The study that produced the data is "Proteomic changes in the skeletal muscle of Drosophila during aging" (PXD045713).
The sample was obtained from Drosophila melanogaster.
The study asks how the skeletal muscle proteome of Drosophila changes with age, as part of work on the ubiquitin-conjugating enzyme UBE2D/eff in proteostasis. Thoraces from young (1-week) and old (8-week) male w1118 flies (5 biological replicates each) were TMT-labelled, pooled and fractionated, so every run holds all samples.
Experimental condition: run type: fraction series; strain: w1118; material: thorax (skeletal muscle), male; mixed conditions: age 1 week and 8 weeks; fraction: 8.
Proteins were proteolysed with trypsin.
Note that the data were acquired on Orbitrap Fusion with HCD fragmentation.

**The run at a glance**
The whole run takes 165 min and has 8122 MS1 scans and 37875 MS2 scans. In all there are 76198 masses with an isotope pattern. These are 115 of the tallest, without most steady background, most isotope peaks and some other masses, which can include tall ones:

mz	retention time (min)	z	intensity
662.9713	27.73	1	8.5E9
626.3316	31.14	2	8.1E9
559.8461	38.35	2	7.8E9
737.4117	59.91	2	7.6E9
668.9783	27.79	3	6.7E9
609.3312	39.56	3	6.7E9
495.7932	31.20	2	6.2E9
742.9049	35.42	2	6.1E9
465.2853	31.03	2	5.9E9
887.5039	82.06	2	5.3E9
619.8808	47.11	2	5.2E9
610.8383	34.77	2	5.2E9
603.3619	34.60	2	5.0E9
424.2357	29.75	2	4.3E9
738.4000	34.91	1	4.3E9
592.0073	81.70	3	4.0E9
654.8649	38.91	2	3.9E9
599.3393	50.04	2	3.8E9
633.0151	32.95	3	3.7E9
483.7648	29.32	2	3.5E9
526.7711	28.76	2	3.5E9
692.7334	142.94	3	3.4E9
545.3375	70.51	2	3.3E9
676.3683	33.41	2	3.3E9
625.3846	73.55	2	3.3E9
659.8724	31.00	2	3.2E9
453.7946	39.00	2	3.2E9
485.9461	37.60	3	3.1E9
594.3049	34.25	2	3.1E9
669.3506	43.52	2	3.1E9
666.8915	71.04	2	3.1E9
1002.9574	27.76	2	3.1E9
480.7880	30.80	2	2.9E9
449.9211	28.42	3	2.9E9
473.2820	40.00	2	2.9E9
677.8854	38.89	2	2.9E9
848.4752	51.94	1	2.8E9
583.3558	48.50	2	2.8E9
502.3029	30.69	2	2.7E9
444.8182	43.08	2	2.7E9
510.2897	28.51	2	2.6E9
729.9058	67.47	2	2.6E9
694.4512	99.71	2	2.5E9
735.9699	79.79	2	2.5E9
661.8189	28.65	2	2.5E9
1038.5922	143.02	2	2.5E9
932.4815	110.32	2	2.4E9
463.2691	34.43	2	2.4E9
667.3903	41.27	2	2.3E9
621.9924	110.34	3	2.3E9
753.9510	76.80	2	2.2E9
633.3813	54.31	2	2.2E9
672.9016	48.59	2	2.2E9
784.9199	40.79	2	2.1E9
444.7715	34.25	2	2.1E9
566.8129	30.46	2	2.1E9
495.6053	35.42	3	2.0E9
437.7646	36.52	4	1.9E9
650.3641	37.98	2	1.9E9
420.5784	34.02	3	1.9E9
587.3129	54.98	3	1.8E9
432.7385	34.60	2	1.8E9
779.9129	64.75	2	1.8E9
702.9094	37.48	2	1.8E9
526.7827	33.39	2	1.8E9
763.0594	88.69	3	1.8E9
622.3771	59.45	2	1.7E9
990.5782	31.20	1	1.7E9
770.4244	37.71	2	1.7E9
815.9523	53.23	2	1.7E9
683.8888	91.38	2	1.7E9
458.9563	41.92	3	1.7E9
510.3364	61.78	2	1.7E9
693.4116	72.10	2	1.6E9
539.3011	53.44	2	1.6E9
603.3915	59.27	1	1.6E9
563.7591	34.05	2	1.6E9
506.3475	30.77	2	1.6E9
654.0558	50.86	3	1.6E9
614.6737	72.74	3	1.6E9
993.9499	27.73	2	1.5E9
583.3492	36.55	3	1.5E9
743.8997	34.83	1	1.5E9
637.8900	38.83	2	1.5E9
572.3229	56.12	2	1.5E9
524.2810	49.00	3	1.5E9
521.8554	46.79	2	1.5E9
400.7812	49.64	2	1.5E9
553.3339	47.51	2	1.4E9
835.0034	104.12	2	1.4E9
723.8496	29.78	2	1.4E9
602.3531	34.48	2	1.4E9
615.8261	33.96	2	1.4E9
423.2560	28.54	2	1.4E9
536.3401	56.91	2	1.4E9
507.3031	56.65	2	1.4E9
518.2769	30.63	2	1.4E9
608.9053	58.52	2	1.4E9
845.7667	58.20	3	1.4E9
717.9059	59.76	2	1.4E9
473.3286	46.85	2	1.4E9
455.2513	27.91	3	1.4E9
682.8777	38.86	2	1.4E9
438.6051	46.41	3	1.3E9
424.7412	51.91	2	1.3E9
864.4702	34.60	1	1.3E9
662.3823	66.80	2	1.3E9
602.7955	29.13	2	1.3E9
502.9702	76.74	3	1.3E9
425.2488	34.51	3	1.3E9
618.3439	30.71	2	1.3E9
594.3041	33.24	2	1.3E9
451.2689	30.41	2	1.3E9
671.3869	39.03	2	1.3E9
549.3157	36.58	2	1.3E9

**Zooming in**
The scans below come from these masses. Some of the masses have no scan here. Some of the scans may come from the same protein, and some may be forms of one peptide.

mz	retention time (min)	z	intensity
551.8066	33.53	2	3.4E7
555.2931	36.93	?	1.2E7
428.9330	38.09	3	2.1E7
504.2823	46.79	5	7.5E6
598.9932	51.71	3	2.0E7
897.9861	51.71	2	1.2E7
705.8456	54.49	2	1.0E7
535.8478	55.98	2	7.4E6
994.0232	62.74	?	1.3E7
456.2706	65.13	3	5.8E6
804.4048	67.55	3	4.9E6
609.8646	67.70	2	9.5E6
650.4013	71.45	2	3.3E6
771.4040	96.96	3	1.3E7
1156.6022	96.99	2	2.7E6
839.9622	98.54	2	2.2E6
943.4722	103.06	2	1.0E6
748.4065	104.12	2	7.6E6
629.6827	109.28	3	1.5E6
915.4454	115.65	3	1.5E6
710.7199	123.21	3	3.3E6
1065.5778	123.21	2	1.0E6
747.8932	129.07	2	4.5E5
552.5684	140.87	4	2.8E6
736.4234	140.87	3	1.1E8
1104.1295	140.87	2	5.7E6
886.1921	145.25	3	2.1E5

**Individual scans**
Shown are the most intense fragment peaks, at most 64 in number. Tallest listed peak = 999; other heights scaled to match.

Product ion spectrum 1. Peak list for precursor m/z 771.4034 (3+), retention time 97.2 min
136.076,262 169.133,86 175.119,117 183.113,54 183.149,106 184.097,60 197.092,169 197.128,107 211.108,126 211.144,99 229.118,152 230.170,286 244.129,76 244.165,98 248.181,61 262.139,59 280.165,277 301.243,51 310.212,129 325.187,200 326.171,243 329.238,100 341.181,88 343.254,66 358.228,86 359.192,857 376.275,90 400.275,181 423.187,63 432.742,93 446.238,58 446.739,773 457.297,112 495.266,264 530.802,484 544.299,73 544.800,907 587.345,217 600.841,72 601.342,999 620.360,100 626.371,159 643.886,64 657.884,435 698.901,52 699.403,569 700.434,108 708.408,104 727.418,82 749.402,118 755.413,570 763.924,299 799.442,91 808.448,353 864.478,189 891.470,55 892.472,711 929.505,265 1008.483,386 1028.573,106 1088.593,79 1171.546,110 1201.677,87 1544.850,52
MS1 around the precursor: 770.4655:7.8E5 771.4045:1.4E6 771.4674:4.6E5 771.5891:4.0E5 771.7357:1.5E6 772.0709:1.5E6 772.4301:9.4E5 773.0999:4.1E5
Suggested sequence: [+229.1629]-QVYESGDYLVGGDLAVIER
Confidence: probable
Protein: RE15281p (Papss-RD, C9QP52)
Fragment annotation: 136.076 Imm-Y, 175.119 y1, 230.170 whole tag, 358.228 b1, 457.297 b2, 587.345 y5, 620.360 b3, 700.434 y6, 749.402 b4, 929.505 y9, 1008.483 b7, 1028.573 y10, 1171.546 b8

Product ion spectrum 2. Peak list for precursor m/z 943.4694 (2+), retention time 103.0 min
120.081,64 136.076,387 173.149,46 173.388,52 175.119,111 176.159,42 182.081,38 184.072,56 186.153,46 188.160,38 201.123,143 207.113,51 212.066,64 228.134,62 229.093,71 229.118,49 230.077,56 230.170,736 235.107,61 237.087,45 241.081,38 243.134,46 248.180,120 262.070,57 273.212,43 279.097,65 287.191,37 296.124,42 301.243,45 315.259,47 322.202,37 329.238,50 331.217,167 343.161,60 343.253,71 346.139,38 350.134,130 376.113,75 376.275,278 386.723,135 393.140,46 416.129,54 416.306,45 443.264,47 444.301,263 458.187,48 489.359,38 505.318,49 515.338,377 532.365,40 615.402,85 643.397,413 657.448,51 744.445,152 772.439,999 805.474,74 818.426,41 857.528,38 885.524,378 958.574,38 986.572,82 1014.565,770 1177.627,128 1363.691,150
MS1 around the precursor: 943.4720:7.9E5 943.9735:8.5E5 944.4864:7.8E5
Suggested sequence: [+229.1629]-TIAQELEYADLNNY
Confidence: confident
Protein: MIP08601p (Tm1-RA, C1C3D3)
Fragment annotation: 136.076 Imm-Y, 182.081 y1, 201.123 DL-CO internal, 207.113 YA-CO internal, 228.134 LN internal, 229.093 NN internal, 229.118 DL internal, 230.170 whole tag, 235.107 YA internal, 243.134 EL internal, 279.097 y2-NH3, 296.124 y2, 331.217 b1, 343.161 DLN internal, 350.134 YAD internal, 393.140 y3-NH3, 416.306 a2, 444.301 b2, 515.338 b3, 615.402 a4, 643.397 b4, 744.445 a5, 772.439 b5, 857.528 a6, 885.524 b6, 986.572 a7, 1014.565 b7, 1177.627 b8, 1363.691 b10

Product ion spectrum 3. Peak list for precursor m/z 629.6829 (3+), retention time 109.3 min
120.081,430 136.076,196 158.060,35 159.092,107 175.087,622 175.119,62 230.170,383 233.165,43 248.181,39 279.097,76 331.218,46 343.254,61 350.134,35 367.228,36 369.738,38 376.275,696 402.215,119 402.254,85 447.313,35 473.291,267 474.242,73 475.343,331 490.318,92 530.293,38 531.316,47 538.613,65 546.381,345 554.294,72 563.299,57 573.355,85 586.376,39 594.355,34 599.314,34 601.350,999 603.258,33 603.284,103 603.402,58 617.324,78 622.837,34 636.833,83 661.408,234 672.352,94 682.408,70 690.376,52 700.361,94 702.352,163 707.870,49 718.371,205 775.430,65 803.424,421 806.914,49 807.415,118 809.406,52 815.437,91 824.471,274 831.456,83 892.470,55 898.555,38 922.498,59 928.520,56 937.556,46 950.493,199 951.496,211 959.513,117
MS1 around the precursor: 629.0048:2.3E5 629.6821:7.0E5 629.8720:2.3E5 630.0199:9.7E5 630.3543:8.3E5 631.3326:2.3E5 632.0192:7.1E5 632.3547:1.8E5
Suggested sequence: [+229.1629]-GWGSTLQLLVENQGR
Confidence: probable
Protein: Beta galactosidase, isoform A (Gal, Q9VMJ5)
Fragment annotation: 159.092 Imm-W, 175.119 y1, 230.170 whole tag, 474.242 y4, 530.293 b3, 599.314 b4-H2O, 603.284 y5, 617.324 b4, 690.376 a5, 700.361 b5-H2O, 702.352 y6, 718.371 b5, 815.437 y7, 831.456 b6, 928.520 y8, 959.513 b7

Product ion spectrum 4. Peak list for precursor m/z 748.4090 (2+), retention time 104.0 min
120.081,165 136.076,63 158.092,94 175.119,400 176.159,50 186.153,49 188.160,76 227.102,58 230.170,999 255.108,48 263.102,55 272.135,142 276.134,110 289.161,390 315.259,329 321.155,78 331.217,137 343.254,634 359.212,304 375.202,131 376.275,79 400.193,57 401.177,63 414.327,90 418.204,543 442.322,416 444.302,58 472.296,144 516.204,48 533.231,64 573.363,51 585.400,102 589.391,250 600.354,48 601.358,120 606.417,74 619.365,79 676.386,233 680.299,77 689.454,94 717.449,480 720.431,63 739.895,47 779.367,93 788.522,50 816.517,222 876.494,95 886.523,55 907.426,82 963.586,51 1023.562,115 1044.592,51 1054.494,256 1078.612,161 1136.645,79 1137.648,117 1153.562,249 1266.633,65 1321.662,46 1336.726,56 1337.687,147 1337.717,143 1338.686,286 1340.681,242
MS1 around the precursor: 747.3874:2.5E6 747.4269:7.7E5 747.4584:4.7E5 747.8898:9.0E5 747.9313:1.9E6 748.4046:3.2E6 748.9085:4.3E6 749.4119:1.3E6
Suggested sequence: [+229.1629]-LVFQVFDENR
Confidence: confident
Protein: E3 ubiquitin-protein ligase Nedd-4 (Nedd4, Q9VVI3)
Fragment annotation: 120.081 Imm-F, 158.092 y1-NH3, 175.119 y1, 230.170 whole tag, 263.102 FD internal, 272.135 y2-NH3, 276.134 FQ internal, 289.161 y2, 315.259 a1, 343.254 b1, 375.202 VFQ internal, 400.193 y3-H2O, 401.177 y3-NH3, 414.327 a2, 418.204 y3, 442.322 b2, 516.204 y4-NH3, 533.231 y4, 589.391 b3, 680.299 y5, 689.454 a4, 717.449 b4, 739.895 precursor-NH3 2+, 779.367 y6, 788.522 a5, 816.517 b5, 907.426 y7, 963.586 b6, 1054.494 y8, 1078.612 b7, 1153.562 y9

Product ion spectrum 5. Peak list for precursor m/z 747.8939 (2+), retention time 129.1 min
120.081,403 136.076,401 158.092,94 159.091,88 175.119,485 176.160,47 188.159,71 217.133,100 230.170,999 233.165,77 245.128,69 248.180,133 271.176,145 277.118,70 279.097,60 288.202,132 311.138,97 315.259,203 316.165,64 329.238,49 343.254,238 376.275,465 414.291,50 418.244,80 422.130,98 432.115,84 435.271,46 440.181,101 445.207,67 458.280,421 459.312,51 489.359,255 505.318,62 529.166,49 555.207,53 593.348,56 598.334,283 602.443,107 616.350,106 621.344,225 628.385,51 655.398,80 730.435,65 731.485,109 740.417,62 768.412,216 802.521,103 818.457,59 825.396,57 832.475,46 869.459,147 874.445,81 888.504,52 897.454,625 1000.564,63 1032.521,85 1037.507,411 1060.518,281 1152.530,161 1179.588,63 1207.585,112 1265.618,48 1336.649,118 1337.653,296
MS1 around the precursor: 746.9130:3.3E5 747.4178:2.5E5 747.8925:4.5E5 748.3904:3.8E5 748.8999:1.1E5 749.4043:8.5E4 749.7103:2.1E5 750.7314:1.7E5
Suggested sequence: [+229.1629]-LDYFEYFIR
Confidence: confident
Protein: FI23918p1 (Dmel\CG6834, Q9VGJ7)
Fragment annotation: 120.081 Imm-F, 136.076 Imm-Y, 158.092 y1-NH3, 175.119 y1, 230.170 whole tag, 271.176 y2-NH3, 277.118 FE internal, 279.097 DY internal, 288.202 y2, 311.138 YF internal, 315.259 a1, 343.254 b1, 418.244 y3-NH3, 435.271 y3, 440.181 YFE internal, 458.280 b2, 555.207 DYFE internal, 593.348 a3, 598.334 y4, 621.344 b3, 740.417 a4, 768.412 b4, 869.459 a5, 874.445 y6, 897.454 b5, 1032.521 a6, 1037.507 y7, 1060.518 b6, 1152.530 y8, 1179.588 a7, 1207.585 b7

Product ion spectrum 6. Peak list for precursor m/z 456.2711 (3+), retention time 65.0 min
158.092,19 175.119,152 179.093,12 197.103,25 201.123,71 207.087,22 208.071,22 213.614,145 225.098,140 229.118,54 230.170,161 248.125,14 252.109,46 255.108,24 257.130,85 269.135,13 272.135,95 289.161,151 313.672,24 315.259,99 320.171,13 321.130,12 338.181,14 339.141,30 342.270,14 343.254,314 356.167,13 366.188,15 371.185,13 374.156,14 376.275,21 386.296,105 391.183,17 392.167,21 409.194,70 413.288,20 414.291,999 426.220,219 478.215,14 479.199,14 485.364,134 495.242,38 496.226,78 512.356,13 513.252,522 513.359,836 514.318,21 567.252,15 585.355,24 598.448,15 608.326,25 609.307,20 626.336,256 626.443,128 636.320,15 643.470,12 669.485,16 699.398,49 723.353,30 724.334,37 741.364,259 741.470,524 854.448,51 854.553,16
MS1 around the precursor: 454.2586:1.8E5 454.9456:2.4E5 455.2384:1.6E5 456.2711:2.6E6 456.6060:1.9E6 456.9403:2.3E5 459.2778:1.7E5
Suggested sequence: [+229.1629]-LAVLDLSHNR
Confidence: confident
Protein: Chaoptin (chp, P12024)
Fragment annotation: 158.092 y1-NH3, 175.119 y1, 197.103 SH-CO internal, 201.123 LS internal, 207.087 SH-H2O internal, 213.614 y3 2+, 225.098 SH internal, 229.118 LD internal, 230.170 whole tag, 248.125 y4-H2O 2+, 252.109 HN internal, 257.130 y4 2+, 272.135 y2-NH3, 289.161 y2, 313.672 y5 2+, 315.259 a1, 320.171 LSH-H2O internal, 321.130 SHN-H2O internal, 338.181 LSH internal, 339.141 SHN internal, 343.254 b1, 371.185 y6 2+, 386.296 a2, 409.194 y3-NH3, 414.291 b2, 426.220 y3, 485.364 a3, 495.242 y4-H2O, 496.226 y4-NH3, 513.252 y4, 513.359 b3, 598.448 a4, 608.326 y5-H2O, 609.307 y5-NH3, 626.336 y5, 626.443 b4, 723.353 y6-H2O, 724.334 y6-NH3, 741.364 y6, 741.470 b5, 854.448 y7, 854.553 b6

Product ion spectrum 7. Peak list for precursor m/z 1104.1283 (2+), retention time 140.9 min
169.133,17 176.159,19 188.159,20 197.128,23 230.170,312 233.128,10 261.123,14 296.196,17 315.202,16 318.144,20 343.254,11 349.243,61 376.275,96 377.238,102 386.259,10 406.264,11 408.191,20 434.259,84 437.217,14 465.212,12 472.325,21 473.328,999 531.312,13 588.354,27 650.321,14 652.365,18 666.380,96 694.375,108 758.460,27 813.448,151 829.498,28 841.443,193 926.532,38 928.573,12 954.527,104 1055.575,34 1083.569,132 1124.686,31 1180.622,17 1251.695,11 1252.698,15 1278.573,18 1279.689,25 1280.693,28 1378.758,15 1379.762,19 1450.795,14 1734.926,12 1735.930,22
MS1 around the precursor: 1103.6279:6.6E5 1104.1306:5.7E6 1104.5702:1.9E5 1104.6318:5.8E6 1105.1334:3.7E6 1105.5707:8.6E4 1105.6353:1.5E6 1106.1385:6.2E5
Suggested sequence: [+229.1629]-FGPYFIEPVVAGLDPK[+229.1629]
Confidence: confident
Protein: Proteasome subunit beta type-3 (Prosbeta3, Q9XYN7)
Fragment annotation: 169.133 PV-CO internal, 197.128 PV internal, 230.170 whole tag, 233.128 PY-CO internal, 261.123 PY internal, 296.196 PVV internal, 318.144 GPY internal, 349.243 a1, 376.275 y1, 377.238 b1, 406.264 a2, 408.191 PYF internal, 434.259 b2, 465.212 GPYF internal, 473.328 y2, 531.312 b3, 588.354 y3, 650.321 PYFIE internal, 666.380 a4, 694.375 b4, 758.460 y5, 813.448 a5, 829.498 y6, 841.443 b5, 926.532 a6, 928.573 y7, 954.527 b6, 1055.575 a7, 1083.569 b7, 1124.686 y9, 1180.622 b8, 1251.695 a9, 1252.698 a9 13C, 1279.689 b9, 1280.693 b9 13C, 1378.758 b10, 1379.762 b10 13C, 1734.926 b14, 1735.930 b14 13C

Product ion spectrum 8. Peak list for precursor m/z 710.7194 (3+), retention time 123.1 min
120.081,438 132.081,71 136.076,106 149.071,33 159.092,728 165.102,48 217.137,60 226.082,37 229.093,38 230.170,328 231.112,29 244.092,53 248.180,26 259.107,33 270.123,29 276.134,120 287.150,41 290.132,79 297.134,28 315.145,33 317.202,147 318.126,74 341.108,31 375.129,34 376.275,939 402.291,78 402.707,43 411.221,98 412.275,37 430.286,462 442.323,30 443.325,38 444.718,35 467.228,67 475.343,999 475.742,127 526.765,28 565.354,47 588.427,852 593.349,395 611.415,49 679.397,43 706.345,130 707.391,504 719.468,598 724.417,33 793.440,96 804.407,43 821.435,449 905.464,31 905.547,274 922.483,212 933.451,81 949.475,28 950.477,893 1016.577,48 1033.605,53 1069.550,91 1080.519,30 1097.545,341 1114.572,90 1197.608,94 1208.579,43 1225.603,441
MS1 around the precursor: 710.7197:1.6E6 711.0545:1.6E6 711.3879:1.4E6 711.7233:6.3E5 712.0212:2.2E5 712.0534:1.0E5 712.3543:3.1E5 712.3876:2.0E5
Suggested sequence: [+229.1629]-SIYNNEFQWMLVK[+229.1629]
Confidence: confident
Protein: GEO13367p1 (Tom6, Q6IGW6)
Fragment annotation: 120.081 Imm-F, 136.076 Imm-Y, 159.092 Imm-W, 226.082 NE-H2O internal, 229.093 NN internal, 230.170 whole tag, 244.092 NE internal, 276.134 FQ internal, 287.150 QW-CO internal, 290.132 WM-CO internal, 315.145 QW internal, 317.202 b1, 318.126 WM internal, 376.275 y1, 402.291 a2, 412.275 b2-H2O, 430.286 b2, 475.343 y2, 565.354 a3, 588.427 y3, 593.349 b3, 679.397 a4, 707.391 b4, 719.468 y4, 793.440 a5, 804.407 b5-NH3, 821.435 b5, 905.547 y5, 922.483 a6, 933.451 b6-NH3, 950.477 b6, 1016.577 y6-NH3, 1033.605 y6, 1069.550 a7, 1080.519 b7-NH3, 1097.545 b7, 1197.608 a8, 1208.579 b8-NH3, 1225.603 b8

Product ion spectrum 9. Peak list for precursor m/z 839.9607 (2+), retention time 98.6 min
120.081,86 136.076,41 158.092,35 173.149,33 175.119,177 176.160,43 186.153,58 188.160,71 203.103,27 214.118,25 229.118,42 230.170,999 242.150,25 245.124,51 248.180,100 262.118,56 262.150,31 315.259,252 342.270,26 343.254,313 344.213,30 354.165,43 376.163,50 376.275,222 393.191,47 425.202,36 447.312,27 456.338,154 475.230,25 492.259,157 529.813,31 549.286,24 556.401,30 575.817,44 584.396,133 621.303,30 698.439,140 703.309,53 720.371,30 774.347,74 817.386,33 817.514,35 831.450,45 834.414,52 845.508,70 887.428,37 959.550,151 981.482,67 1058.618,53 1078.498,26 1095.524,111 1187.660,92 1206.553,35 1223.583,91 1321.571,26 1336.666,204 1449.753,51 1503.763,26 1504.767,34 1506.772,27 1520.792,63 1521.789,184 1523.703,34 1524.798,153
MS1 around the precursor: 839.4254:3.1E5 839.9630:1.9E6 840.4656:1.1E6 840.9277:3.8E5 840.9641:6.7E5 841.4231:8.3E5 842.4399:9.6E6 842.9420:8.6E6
Suggested sequence: [+229.1629]-ILQNFNVEVMSR
Confidence: confident
Protein: Probable cytochrome P450 6d4 (Cyp6d4, Q9VCW1)
Fragment annotation: 120.081 Imm-F, 158.092 y1-NH3, 175.119 y1, 214.118 NV internal, 229.118 VE internal, 230.170 whole tag, 242.150 LQ internal, 245.124 y2-NH3, 262.118 NF internal, 262.150 y2, 315.259 a1, 343.254 b1, 376.163 y3-NH3, 393.191 y3, 456.338 b2, 475.230 y4-NH3, 492.259 y4, 556.401 a3, 584.396 b3, 621.303 y5, 698.439 b4, 720.371 y6, 817.386 y7-NH3, 817.514 a5, 831.450 precursor-NH3 2+, 834.414 y7, 845.508 b5, 959.550 b6, 981.482 y8, 1058.618 b7, 1078.498 y9-NH3, 1095.524 y9, 1187.660 b8, 1206.553 y10-NH3, 1223.583 y10, 1336.666 y11

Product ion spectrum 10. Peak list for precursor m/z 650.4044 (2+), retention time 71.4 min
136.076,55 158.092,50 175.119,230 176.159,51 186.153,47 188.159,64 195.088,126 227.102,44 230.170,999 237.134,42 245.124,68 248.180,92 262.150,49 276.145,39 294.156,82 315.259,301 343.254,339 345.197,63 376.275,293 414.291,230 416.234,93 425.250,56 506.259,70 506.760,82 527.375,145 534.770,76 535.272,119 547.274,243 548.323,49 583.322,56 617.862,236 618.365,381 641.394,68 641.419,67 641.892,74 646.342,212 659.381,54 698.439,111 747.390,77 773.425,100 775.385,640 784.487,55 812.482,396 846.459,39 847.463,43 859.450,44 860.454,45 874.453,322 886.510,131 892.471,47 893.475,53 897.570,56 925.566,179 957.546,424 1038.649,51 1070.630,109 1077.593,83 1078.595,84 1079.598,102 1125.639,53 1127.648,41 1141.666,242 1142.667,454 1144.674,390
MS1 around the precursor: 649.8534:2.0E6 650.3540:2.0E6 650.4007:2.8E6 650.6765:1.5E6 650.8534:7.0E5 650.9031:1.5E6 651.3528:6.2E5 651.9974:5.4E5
Suggested sequence: [+229.1629]-IALNGNLISR
Confidence: probable
Protein: CTTNBP2 N-terminal-like protein (Naus, Q8SX68)
Fragment annotation: 158.092 y1-NH3, 175.119 y1, 230.170 whole tag, 245.124 y2-NH3, 262.150 y2, 315.259 a1, 343.254 b1, 414.291 b2, 527.375 b3, 641.394 precursor-H2O 2+, 641.419 b4, 641.892 precursor-NH3 2+, 659.381 y6, 698.439 b5, 773.425 y7, 784.487 a6, 812.482 b6, 886.510 y8, 897.570 a7, 925.566 b7, 957.546 y9, 1038.649 b8

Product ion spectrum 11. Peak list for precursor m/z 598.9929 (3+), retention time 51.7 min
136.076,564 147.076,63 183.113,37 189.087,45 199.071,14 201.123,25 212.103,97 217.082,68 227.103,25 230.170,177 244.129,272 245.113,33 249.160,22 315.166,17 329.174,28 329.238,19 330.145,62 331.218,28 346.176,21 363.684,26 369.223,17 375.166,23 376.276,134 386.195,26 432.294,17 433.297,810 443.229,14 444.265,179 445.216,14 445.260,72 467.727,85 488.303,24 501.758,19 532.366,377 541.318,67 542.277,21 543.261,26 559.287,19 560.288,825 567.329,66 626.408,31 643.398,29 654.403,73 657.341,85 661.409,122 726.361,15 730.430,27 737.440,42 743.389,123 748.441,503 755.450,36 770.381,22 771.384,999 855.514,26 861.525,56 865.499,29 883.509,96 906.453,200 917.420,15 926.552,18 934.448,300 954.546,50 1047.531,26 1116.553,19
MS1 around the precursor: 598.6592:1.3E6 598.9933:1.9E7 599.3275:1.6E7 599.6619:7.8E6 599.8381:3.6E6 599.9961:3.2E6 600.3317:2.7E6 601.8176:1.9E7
Suggested sequence: [+229.1629]-TNDPNYISEVGK[+229.1629]
Confidence: confident
Protein: Beta galactosidase, isoform A (Gal, Q9VMJ5)
Fragment annotation: 136.076 Imm-Y, 183.113 IS-H2O internal, 189.087 SE-CO internal, 199.071 SE-H2O internal, 201.123 IS internal, 212.103 PN internal, 217.082 SE internal, 230.170 whole tag, 331.218 b1, 375.166 PNY internal, 376.276 y1, 433.297 y2, 445.260 b2, 532.366 y3, 542.277 b3-H2O, 543.261 b3-NH3, 560.288 b3, 643.398 y4-H2O, 657.341 b4, 661.409 y4, 730.430 y5-H2O, 743.389 a5, 748.441 y5, 771.384 b5, 861.525 y6, 906.453 a6, 917.420 b6-NH3, 934.448 b6, 1047.531 b7, 1116.553 b8-H2O
Likely also present: [+229.1629]-VDPITQAPQ [z=2] - 147.076 y1, 244.129 y2, 315.166 y3, 444.265 b2, 541.318 b3, 654.403 b4, 755.450 b5, 883.509 b6, 954.546 b7

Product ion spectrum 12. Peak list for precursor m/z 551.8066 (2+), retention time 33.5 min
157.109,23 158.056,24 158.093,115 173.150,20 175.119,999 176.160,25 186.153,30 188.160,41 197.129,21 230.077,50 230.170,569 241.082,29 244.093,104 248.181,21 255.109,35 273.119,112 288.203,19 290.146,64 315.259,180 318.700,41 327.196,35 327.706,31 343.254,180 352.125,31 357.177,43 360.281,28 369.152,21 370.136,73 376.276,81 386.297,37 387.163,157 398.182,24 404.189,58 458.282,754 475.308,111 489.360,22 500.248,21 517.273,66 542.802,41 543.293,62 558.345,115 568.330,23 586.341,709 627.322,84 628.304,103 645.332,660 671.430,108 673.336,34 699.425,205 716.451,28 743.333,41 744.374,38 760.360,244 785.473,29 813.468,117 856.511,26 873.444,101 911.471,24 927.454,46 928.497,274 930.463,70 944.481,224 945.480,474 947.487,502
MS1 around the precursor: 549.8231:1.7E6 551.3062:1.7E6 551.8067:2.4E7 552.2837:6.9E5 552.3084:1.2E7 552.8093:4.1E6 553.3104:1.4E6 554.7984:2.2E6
Suggested sequence: [+229.1629]-IDQINDR
Confidence: confident
Protein: Beta galactosidase, isoform A (Gal, Q9VMJ5)
Fragment annotation: 157.109 y1-H2O, 158.093 y1-NH3, 175.119 y1, 230.077 ND internal, 230.170 whole tag, 244.093 DQ internal, 273.119 y2-NH3, 290.146 y2, 315.259 a1, 343.254 b1, 357.177 DQI internal, 387.163 y3-NH3, 404.189 y3, 458.282 b2, 500.248 y4-NH3, 517.273 y4, 542.802 precursor-H2O 2+, 543.293 precursor-NH3 2+, 558.345 a3, 568.330 b3-H2O, 586.341 b3, 627.322 y5-H2O, 628.304 y5-NH3, 645.332 y5, 671.430 a4, 699.425 b4, 743.333 y6-NH3, 760.360 y6, 785.473 a5, 813.468 b5, 911.471 b6-NH3, 928.497 b6

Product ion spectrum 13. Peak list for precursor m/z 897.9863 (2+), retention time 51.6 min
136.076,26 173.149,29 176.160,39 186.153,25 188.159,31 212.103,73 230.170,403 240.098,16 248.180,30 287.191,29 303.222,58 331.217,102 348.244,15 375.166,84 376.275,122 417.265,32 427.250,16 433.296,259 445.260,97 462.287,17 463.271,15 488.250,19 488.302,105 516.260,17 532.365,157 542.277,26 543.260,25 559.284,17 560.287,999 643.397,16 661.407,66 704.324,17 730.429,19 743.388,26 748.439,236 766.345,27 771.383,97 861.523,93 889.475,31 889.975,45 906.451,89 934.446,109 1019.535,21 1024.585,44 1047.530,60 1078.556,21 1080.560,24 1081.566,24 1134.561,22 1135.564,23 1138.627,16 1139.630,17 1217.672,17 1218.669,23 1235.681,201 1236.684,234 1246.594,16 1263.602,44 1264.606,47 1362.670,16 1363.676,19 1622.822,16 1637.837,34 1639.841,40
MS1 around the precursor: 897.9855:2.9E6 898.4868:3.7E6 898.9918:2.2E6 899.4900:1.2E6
The same neutral mass as scan 11, at another charge and at about the same time. The peaks in common include that scan's b6, b7, y1, y2, y3, y4, y5 and y6.
Suggested sequence: [+229.1629]-TNDPNYISEVGK[+229.1629]
Confidence: confident
Protein: Beta galactosidase, isoform A (Gal, Q9VMJ5)
Fragment annotation: 136.076 Imm-Y, 212.103 PN internal, 230.170 whole tag, 303.222 a1, 331.217 b1, 375.166 PNY internal, 376.275 y1, 417.265 a2, 427.250 b2-H2O, 433.296 y2, 445.260 b2, 488.250 PNYI internal, 532.365 y3, 542.277 b3-H2O, 543.260 b3-NH3, 560.287 b3, 643.397 y4-H2O, 661.407 y4, 704.324 PNYISE internal, 730.429 y5-H2O, 743.388 a5, 748.439 y5, 771.383 b5, 861.523 y6, 889.475 precursor-NH3 2+, 889.975 precursor-NH3 2+ 13C, 906.451 a6, 934.446 b6, 1019.535 a7, 1024.585 y7, 1047.530 b7, 1134.561 b8, 1135.564 b8 13C, 1138.627 y8, 1139.630 y8 13C, 1217.672 y9-H2O, 1218.669 y9-H2O 13C, 1235.681 y9, 1236.684 y9 13C, 1263.602 b9, 1264.606 b9 13C, 1362.670 b10, 1363.676 b10 13C

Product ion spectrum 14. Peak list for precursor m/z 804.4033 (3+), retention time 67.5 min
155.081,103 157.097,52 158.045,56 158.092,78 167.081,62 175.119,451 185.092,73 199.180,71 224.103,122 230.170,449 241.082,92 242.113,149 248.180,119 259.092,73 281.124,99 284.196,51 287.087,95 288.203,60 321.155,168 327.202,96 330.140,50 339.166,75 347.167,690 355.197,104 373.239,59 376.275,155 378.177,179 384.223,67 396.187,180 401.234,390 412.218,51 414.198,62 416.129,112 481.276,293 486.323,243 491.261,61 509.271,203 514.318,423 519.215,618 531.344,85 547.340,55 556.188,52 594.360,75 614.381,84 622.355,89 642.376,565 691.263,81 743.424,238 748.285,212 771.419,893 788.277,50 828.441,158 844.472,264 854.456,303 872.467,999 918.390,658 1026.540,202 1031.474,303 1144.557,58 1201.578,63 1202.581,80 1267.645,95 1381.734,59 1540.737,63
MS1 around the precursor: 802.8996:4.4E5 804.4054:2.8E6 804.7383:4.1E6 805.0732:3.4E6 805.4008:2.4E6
Suggested sequence: [+229.1629]-GNIQETPGPSGLIIGGGDGDGDR
Confidence: confident
Protein: Proton channel OtopLc (OtopLc, B7Z0W9)
Fragment annotation: 155.081 PG internal, 157.097 PS-CO internal, 158.092 y1-NH3, 167.081 PS-H2O internal, 175.119 y1, 185.092 PS internal, 224.103 GPS-H2O internal, 230.170 whole tag, 242.113 GPS internal, 284.196 GLI internal, 330.140 y3-NH3, 339.166 PGPS internal, 347.167 y3, 355.197 PSGL internal, 373.239 a2, 396.187 PGPSG internal, 401.234 b2, 486.323 a3, 509.271 PGPSGL internal, 514.318 b3, 519.215 y5, 614.381 a4, 642.376 b4, 691.263 y7, 743.424 a5, 748.285 y8, 771.419 b5, 788.277 y9-NH3, 844.472 a6, 854.456 b6-H2O, 872.467 b6, 918.390 y10, 1026.540 b8, 1031.474 y11, 1144.557 y12, 1201.578 y13, 1202.581 y13 13C, 1267.645 b11

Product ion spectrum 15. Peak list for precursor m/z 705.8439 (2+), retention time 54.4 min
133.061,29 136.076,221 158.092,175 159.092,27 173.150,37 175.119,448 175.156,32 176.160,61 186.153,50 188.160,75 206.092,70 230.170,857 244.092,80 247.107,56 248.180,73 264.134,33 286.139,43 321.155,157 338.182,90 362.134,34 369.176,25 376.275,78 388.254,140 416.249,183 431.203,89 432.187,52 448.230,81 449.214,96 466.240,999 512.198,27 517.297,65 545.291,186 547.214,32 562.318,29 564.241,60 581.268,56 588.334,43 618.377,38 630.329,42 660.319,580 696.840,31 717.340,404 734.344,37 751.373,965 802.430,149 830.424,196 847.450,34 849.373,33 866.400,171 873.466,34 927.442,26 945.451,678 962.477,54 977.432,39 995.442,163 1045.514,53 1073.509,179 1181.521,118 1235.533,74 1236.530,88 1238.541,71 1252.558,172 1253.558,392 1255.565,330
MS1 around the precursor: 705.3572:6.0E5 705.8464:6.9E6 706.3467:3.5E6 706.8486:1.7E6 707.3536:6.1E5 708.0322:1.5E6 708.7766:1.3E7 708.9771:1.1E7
Suggested sequence: [+229.1629]-WEDGLDQYR
Confidence: confident
Protein: RE15281p (Papss-RD, C9QP52)
Fragment annotation: 136.076 Imm-Y, 158.092 y1-NH3, 159.092 Imm-W, 175.119 y1, 230.170 whole tag, 244.092 DQ internal, 286.139 DGL internal, 321.155 y2-NH3, 338.182 y2, 388.254 a1, 416.249 b1, 448.230 y3-H2O, 449.214 y3-NH3, 466.240 y3, 517.297 a2, 545.291 b2, 564.241 y4-NH3, 581.268 y4, 660.319 b3, 696.840 precursor-H2O 2+, 717.340 b4, 734.344 y6-NH3, 751.373 y6, 802.430 a5, 830.424 b5, 849.373 y7-NH3, 866.400 y7, 927.442 b6-H2O, 945.451 b6, 977.432 y8-H2O, 995.442 y8, 1045.514 a7, 1073.509 b7

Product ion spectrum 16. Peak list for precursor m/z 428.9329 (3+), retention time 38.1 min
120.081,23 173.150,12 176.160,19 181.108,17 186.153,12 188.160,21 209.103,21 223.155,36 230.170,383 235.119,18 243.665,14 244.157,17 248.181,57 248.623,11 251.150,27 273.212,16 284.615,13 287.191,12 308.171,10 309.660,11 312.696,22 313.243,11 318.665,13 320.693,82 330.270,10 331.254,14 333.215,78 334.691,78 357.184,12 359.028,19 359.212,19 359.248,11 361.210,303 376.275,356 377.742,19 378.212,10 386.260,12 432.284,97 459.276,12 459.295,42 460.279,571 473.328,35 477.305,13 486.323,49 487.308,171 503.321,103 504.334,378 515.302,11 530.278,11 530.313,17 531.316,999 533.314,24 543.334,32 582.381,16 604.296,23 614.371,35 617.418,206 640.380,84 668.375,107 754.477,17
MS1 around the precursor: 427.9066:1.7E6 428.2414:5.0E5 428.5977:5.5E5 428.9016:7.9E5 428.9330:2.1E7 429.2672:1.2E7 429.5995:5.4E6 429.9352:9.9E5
Suggested sequence: [+229.1629]-MVAHLQK[+229.1629]
Confidence: confident
Protein: Probable cytochrome P450 6d4 (Cyp6d4, Q9VCW1)
Fragment annotation: 181.108 AH-CO internal, 209.103 AH internal, 223.155 HL-CO internal, 230.170 whole tag, 244.157 y2-NH3 2+, 251.150 HL internal, 308.171 VAH internal, 333.215 a1, 334.691 b4 2+, 359.248 y1-NH3, 361.210 b1, 376.275 y1, 377.742 y4 2+, 432.284 a2, 460.279 b2, 486.323 y2-H2O, 487.308 y2-NH3, 503.321 a3, 504.334 y2, 531.316 b3, 617.418 y3, 640.380 a4, 668.375 b4, 754.477 y4

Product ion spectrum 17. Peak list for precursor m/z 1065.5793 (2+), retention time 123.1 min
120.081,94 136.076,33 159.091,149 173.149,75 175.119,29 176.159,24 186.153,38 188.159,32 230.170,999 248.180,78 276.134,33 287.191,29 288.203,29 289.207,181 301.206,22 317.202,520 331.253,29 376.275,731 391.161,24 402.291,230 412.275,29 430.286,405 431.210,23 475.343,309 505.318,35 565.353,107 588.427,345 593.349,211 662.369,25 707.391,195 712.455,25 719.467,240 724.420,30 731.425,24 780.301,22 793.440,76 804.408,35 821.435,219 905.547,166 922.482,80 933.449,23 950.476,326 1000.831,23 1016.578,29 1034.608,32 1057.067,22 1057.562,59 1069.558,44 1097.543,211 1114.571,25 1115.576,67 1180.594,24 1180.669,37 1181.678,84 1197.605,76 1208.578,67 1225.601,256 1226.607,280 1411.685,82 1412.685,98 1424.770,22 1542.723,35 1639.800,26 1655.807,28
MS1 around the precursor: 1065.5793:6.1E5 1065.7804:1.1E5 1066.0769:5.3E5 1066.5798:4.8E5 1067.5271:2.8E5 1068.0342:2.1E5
Same neutral mass as scan 8, at another charge and at about the same time. Recurring here: scan 8's b6, b7, b8, y1, y2, y3, y4 and y5.
Suggested sequence: [+229.1629]-SIYNNEFQWMLVK[+229.1629]
Confidence: confident
Protein: GEO13367p1 (Tom6, Q6IGW6)
Fragment annotation: 120.081 Imm-F, 136.076 Imm-Y, 159.091 Imm-W, 230.170 whole tag, 276.134 FQ internal, 289.207 a1, 317.202 b1, 376.275 y1, 391.161 NEF internal, 402.291 a2, 412.275 b2-H2O, 430.286 b2, 431.210 WML internal, 475.343 y2, 565.353 a3, 588.427 y3, 593.349 b3, 707.391 b4, 719.467 y4, 793.440 a5, 804.408 b5-NH3, 821.435 b5, 905.547 y5, 922.482 a6, 933.449 b6-NH3, 950.476 b6, 1016.578 y6-NH3, 1057.067 precursor-NH3 2+, 1097.543 b7, 1180.669 y7, 1197.605 a8, 1208.578 b8-NH3, 1225.601 b8, 1226.607 b8 13C, 1411.685 b9, 1412.685 b9 13C, 1542.723 b10, 1655.807 b11

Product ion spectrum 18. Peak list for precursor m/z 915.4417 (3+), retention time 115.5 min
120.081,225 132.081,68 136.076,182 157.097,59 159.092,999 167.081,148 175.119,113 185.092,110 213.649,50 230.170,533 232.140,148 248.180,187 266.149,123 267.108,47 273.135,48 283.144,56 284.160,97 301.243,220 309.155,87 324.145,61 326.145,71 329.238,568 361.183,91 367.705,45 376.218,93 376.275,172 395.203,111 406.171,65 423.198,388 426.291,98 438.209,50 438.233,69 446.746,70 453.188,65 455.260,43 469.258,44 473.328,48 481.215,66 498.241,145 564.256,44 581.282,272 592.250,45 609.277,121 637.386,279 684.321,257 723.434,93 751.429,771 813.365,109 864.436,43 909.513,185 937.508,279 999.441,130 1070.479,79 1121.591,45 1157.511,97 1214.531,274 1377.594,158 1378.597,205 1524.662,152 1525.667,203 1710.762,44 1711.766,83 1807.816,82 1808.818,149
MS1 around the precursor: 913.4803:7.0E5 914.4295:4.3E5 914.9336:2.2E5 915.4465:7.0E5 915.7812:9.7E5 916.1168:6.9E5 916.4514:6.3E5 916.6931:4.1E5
Suggested sequence: [+229.1629]-VPPNNWPSVFYGSAWEWHEGR
Confidence: confident
Protein: alpha-glucosidase (CG14935, A9UND4)
Fragment annotation: 120.081 Imm-F, 136.076 Imm-Y, 157.097 PS-CO internal, 159.092 Imm-W, 167.081 PS-H2O internal, 175.119 y1, 185.092 PS internal, 230.170 whole tag, 232.140 y2, 266.149 PSV-H2O internal, 267.108 HE internal, 284.160 PSV internal, 301.243 a1, 309.155 PPN internal, 324.145 WH internal, 326.145 PNN internal, 329.238 b1, 361.183 y3, 423.198 PPNN internal, 426.291 b2, 453.188 EWH internal, 481.215 y4-NH3, 498.241 y4, 609.277 PPNNW internal, 637.386 b4, 684.321 y5, 723.434 a5, 751.429 b5, 813.365 y6, 909.513 a6, 937.508 b6, 999.441 y7, 1070.479 y8, 1121.591 b8, 1157.511 y9, 1214.531 y10, 1377.594 y11, 1378.597 y11 13C, 1524.662 y12, 1525.667 y12 13C, 1710.762 y14, 1711.766 y14 13C, 1807.816 y15, 1808.818 y15 13C

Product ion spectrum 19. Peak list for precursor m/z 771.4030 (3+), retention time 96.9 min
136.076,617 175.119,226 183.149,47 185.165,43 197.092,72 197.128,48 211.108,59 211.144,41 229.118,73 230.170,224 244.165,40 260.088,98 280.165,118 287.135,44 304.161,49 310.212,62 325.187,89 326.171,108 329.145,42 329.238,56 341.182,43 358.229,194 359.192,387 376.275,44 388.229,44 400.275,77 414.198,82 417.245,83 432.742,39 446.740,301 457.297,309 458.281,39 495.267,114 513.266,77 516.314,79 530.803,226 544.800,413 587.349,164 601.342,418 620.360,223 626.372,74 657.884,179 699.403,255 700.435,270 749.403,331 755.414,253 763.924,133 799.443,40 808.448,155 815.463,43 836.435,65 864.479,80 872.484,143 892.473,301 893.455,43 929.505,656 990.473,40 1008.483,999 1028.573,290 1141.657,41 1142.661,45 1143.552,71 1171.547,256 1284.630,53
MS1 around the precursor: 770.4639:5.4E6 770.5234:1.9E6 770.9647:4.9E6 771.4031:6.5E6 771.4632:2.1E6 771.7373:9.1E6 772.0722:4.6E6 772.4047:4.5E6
Same precursor as scan 1 and at about the same time. Shared peaks include scan 1's b4, b7, b8, y1, y5, y6, y9 and y10.
Suggested sequence: [+229.1629]-QVYESGDYLVGGDLAVIER
Confidence: confident
Protein: RE15281p (Papss-RD, C9QP52)
Fragment annotation: 136.076 Imm-Y, 175.119 y1, 229.118 DL internal, 230.170 whole tag, 260.088 SGD internal, 287.135 y2-NH3, 304.161 y2, 329.145 VGGD internal, 358.229 b1, 417.245 y3, 457.297 b2, 516.314 y4, 587.349 y5, 620.360 b3, 700.435 y6, 749.403 b4, 815.463 y7, 836.435 b5, 872.484 y8, 893.455 b6, 929.505 y9, 990.473 b7-H2O, 1008.483 b7, 1028.573 y10, 1141.657 y11, 1142.661 y11 13C, 1143.552 a8, 1171.547 b8, 1284.630 b9

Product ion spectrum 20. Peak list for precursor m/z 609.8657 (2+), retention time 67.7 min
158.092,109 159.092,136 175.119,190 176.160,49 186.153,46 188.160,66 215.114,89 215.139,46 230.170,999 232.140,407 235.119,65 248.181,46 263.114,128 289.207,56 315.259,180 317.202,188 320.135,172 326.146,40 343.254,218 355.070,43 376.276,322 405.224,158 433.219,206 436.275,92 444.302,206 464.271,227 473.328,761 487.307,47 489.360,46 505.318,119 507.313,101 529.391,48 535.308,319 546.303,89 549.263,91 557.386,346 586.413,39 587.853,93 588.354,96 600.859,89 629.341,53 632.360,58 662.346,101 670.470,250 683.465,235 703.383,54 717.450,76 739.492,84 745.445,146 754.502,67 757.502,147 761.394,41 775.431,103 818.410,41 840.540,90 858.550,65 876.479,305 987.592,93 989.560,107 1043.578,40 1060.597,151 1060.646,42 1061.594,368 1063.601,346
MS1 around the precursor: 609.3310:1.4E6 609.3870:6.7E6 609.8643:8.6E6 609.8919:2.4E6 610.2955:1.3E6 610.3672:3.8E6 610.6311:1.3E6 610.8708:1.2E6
Suggested sequence: [+229.1629]-LTLLSTEGR
Confidence: confident
Protein: Beta galactosidase, isoform A (Gal, Q9VMJ5)
Fragment annotation: 158.092 y1-NH3, 175.119 y1, 215.114 y2-NH3, 230.170 whole tag, 232.140 y2, 315.259 a1, 343.254 b1, 444.302 b2, 529.391 a3, 549.263 y5, 557.386 b3, 600.859 precursor-H2O 2+, 662.346 y6, 670.470 b4, 739.492 b5-H2O, 757.502 b5, 775.431 y7, 840.540 b6-H2O, 858.550 b6, 876.479 y8, 987.592 b7

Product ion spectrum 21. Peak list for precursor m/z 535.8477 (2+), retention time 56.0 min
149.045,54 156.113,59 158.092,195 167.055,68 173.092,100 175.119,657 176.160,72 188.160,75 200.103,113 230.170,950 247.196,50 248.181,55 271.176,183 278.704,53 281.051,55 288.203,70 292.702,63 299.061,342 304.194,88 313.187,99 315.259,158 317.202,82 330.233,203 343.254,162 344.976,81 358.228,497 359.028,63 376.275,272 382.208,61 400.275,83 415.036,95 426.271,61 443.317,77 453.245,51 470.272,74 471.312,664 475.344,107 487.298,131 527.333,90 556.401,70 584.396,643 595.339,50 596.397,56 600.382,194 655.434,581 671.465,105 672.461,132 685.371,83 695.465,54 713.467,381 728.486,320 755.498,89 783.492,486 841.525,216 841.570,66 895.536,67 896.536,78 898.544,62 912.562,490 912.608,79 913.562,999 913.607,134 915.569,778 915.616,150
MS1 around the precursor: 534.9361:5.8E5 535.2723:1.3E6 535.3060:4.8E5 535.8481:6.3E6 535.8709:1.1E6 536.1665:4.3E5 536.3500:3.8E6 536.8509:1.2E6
Suggested sequence: [+229.1629]-QLIAQLR
Confidence: confident
Protein: CTTNBP2 N-terminal-like protein (Naus, Q8SX68)
Fragment annotation: 158.092 y1-NH3, 175.119 y1, 200.103 AQ internal, 230.170 whole tag, 271.176 y2-NH3, 288.203 y2, 313.187 IAQ internal, 330.233 a1, 358.228 b1, 426.271 LIAQ internal, 443.317 a2, 470.272 y4-NH3, 471.312 b2, 487.298 y4, 527.333 precursor-NH3 2+, 556.401 a3, 584.396 b3, 600.382 y5, 655.434 b4, 713.467 y6, 755.498 a5, 783.492 b5

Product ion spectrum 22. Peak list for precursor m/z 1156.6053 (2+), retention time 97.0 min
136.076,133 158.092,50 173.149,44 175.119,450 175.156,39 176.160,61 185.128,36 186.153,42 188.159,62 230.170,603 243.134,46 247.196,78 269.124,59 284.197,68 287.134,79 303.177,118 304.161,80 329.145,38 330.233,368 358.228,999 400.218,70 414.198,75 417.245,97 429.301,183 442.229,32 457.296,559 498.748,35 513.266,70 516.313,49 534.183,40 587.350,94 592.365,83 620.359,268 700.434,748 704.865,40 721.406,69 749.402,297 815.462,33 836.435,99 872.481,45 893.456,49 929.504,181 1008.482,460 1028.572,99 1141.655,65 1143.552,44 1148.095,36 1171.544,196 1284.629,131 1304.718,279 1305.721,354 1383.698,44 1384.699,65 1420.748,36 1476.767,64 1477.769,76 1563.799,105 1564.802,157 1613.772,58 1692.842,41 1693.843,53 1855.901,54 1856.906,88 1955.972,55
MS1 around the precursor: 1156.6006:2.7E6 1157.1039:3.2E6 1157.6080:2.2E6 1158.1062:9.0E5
The same neutral mass as scan 1, at another charge and at about the same time. Recurring here: scan 1's b4, b7, b8, y1, y5, y6, y9 and y10.
Suggested sequence: [+229.1629]-QVYESGDYLVGGDLAVIER
Confidence: confident
Protein: RE15281p (Papss-RD, C9QP52)
Fragment annotation: 136.076 Imm-Y, 158.092 y1-NH3, 175.119 y1, 185.128 LA internal, 230.170 whole tag, 243.134 IE internal, 284.197 LAV internal, 287.134 y2-NH3, 304.161 y2, 329.145 VGGD internal, 330.233 a1, 358.228 b1, 400.218 y3-NH3, 417.245 y3, 429.301 a2, 457.296 b2, 516.313 y4, 587.350 y5, 592.365 a3, 620.359 b3, 700.434 y6, 721.406 a4, 749.402 b4, 815.462 y7, 836.435 b5, 872.481 y8, 893.456 b6, 929.504 y9, 1008.482 b7, 1028.572 y10, 1141.655 y11, 1143.552 a8, 1148.095 precursor-NH3 2+, 1171.544 b8, 1284.629 b9, 1304.718 y12, 1305.721 y12 13C, 1383.698 b10, 1384.699 b10 13C, 1476.767 y14, 1477.769 y14 13C, 1563.799 y15, 1564.802 y15 13C, 1692.842 y16, 1693.843 y16 13C, 1855.901 y17, 1856.906 y17 13C

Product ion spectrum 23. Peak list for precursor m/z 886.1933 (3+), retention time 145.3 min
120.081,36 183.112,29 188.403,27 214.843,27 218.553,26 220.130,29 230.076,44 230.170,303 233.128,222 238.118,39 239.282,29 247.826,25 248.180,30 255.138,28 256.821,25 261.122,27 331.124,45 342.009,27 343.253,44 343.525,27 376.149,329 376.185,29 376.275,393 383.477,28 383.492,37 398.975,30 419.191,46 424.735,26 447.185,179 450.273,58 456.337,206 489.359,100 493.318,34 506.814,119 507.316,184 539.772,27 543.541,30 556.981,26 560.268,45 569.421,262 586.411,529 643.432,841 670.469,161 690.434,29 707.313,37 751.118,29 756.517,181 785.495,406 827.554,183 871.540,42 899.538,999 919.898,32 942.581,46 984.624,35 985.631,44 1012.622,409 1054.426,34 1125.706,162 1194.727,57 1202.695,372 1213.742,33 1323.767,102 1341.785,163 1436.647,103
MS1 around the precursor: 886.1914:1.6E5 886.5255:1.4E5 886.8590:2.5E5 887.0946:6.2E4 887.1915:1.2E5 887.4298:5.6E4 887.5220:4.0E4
Suggested sequence: [+229.1629]-LLLTDNILSEIPYDALGPLK[+229.1629]
Confidence: confident
Protein: Chaoptin (chp, P12024)
Fragment annotation: 230.076 DN internal, 230.170 whole tag, 233.128 PY-CO internal, 261.122 PY internal, 331.124 TDN internal, 343.253 b1, 376.149 PYD internal, 376.275 y1, 447.185 PYDA internal, 456.337 b2, 489.359 y2, 560.268 PYDAL internal, 569.421 b3, 586.411 y3, 643.432 y4, 670.469 b4, 756.517 y5, 785.495 b5, 827.554 y6, 871.540 a6, 899.538 b6, 942.581 y7, 984.624 a7, 1012.622 b7, 1125.706 b8, 1194.727 b9-H2O, 1202.695 y9, 1323.767 b10-H2O, 1341.785 b10

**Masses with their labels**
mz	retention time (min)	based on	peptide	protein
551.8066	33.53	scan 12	[+229.1629]-IDQINDR	Gal
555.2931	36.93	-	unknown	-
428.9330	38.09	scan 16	[+229.1629]-MVAHLQK[+229.1629]	Cyp6d4
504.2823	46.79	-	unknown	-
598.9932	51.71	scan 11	[+229.1629]-TNDPNYISEVGK[+229.1629]	Gal
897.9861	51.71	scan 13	[+229.1629]-TNDPNYISEVGK[+229.1629]	Gal
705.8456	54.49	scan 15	[+229.1629]-WEDGLDQYR	Papss-RD
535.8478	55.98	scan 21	[+229.1629]-QLIAQLR	Naus
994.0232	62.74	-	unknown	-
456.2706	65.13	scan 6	[+229.1629]-LAVLDLSHNR	chp
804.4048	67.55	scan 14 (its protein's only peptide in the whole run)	[+229.1629]-GNIQETPGPSGLIIGGGDGDGDR	OtopLc (rests on one peptide)
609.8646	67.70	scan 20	[+229.1629]-LTLLSTEGR	Gal
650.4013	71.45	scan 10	[+229.1629]-IALNGNLISR	Naus
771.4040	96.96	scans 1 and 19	[+229.1629]-QVYESGDYLVGGDLAVIER	Papss-RD
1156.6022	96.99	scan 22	[+229.1629]-QVYESGDYLVGGDLAVIER	Papss-RD
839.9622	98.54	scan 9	[+229.1629]-ILQNFNVEVMSR	Cyp6d4
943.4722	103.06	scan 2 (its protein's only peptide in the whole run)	[+229.1629]-TIAQELEYADLNNY	Tm1-RA (rests on one peptide)
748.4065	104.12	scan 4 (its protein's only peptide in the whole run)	[+229.1629]-LVFQVFDENR	Nedd4 (rests on one peptide)
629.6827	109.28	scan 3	[+229.1629]-GWGSTLQLLVENQGR	Gal
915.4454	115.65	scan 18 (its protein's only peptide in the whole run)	[+229.1629]-VPPNNWPSVFYGSAWEWHEGR	alpha-glucosidase (A9UND4) (rests on one peptide)
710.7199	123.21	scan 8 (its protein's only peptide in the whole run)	[+229.1629]-SIYNNEFQWMLVK[+229.1629]	Tom6 (rests on one peptide)
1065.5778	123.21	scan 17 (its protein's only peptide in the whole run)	[+229.1629]-SIYNNEFQWMLVK[+229.1629]	Tom6 (rests on one peptide)
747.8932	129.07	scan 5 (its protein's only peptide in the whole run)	[+229.1629]-LDYFEYFIR	FI23918p1 (Q9VGJ7) (rests on one peptide)
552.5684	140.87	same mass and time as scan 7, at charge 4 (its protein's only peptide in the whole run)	[+229.1629]-FGPYFIEPVVAGLDPK[+229.1629]	Prosbeta3 (rests on one peptide)
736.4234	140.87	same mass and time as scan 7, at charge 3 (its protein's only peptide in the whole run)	[+229.1629]-FGPYFIEPVVAGLDPK[+229.1629]	Prosbeta3 (rests on one peptide)
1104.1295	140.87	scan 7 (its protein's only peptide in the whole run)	[+229.1629]-FGPYFIEPVVAGLDPK[+229.1629]	Prosbeta3 (rests on one peptide)
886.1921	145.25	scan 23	[+229.1629]-LLLTDNILSEIPYDALGPLK[+229.1629]	chp

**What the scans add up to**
- Scans 1, 15, 19 and 22: 2 peptides of RE15281p (Papss-RD, C9QP52). These scans cover residues 452-470 and 473-481 of its 712 residues.
- Scans 3, 11, 12, 13 and 20: 4 peptides of Beta galactosidase, isoform A (Gal, Q9VMJ5). These scans cover residues 164-175, 403-411, 456-462 and 489-503 of its 672 residues.
- Scans 6 and 23: 2 peptides of Chaoptin (chp, P12024). These scans cover residues 230-249 and 904-913 of its 1315 residues.
- Scans 9 and 16: 2 peptides of Probable cytochrome P450 6d4 (Cyp6d4, Q9VCW1). These scans cover residues 155-161 and 474-485 of its 515 residues.
- Scans 10 and 21: 2 peptides of CTTNBP2 N-terminal-like protein (Naus, Q8SX68). These scans cover residues 112-118 and 136-145 of its 609 residues.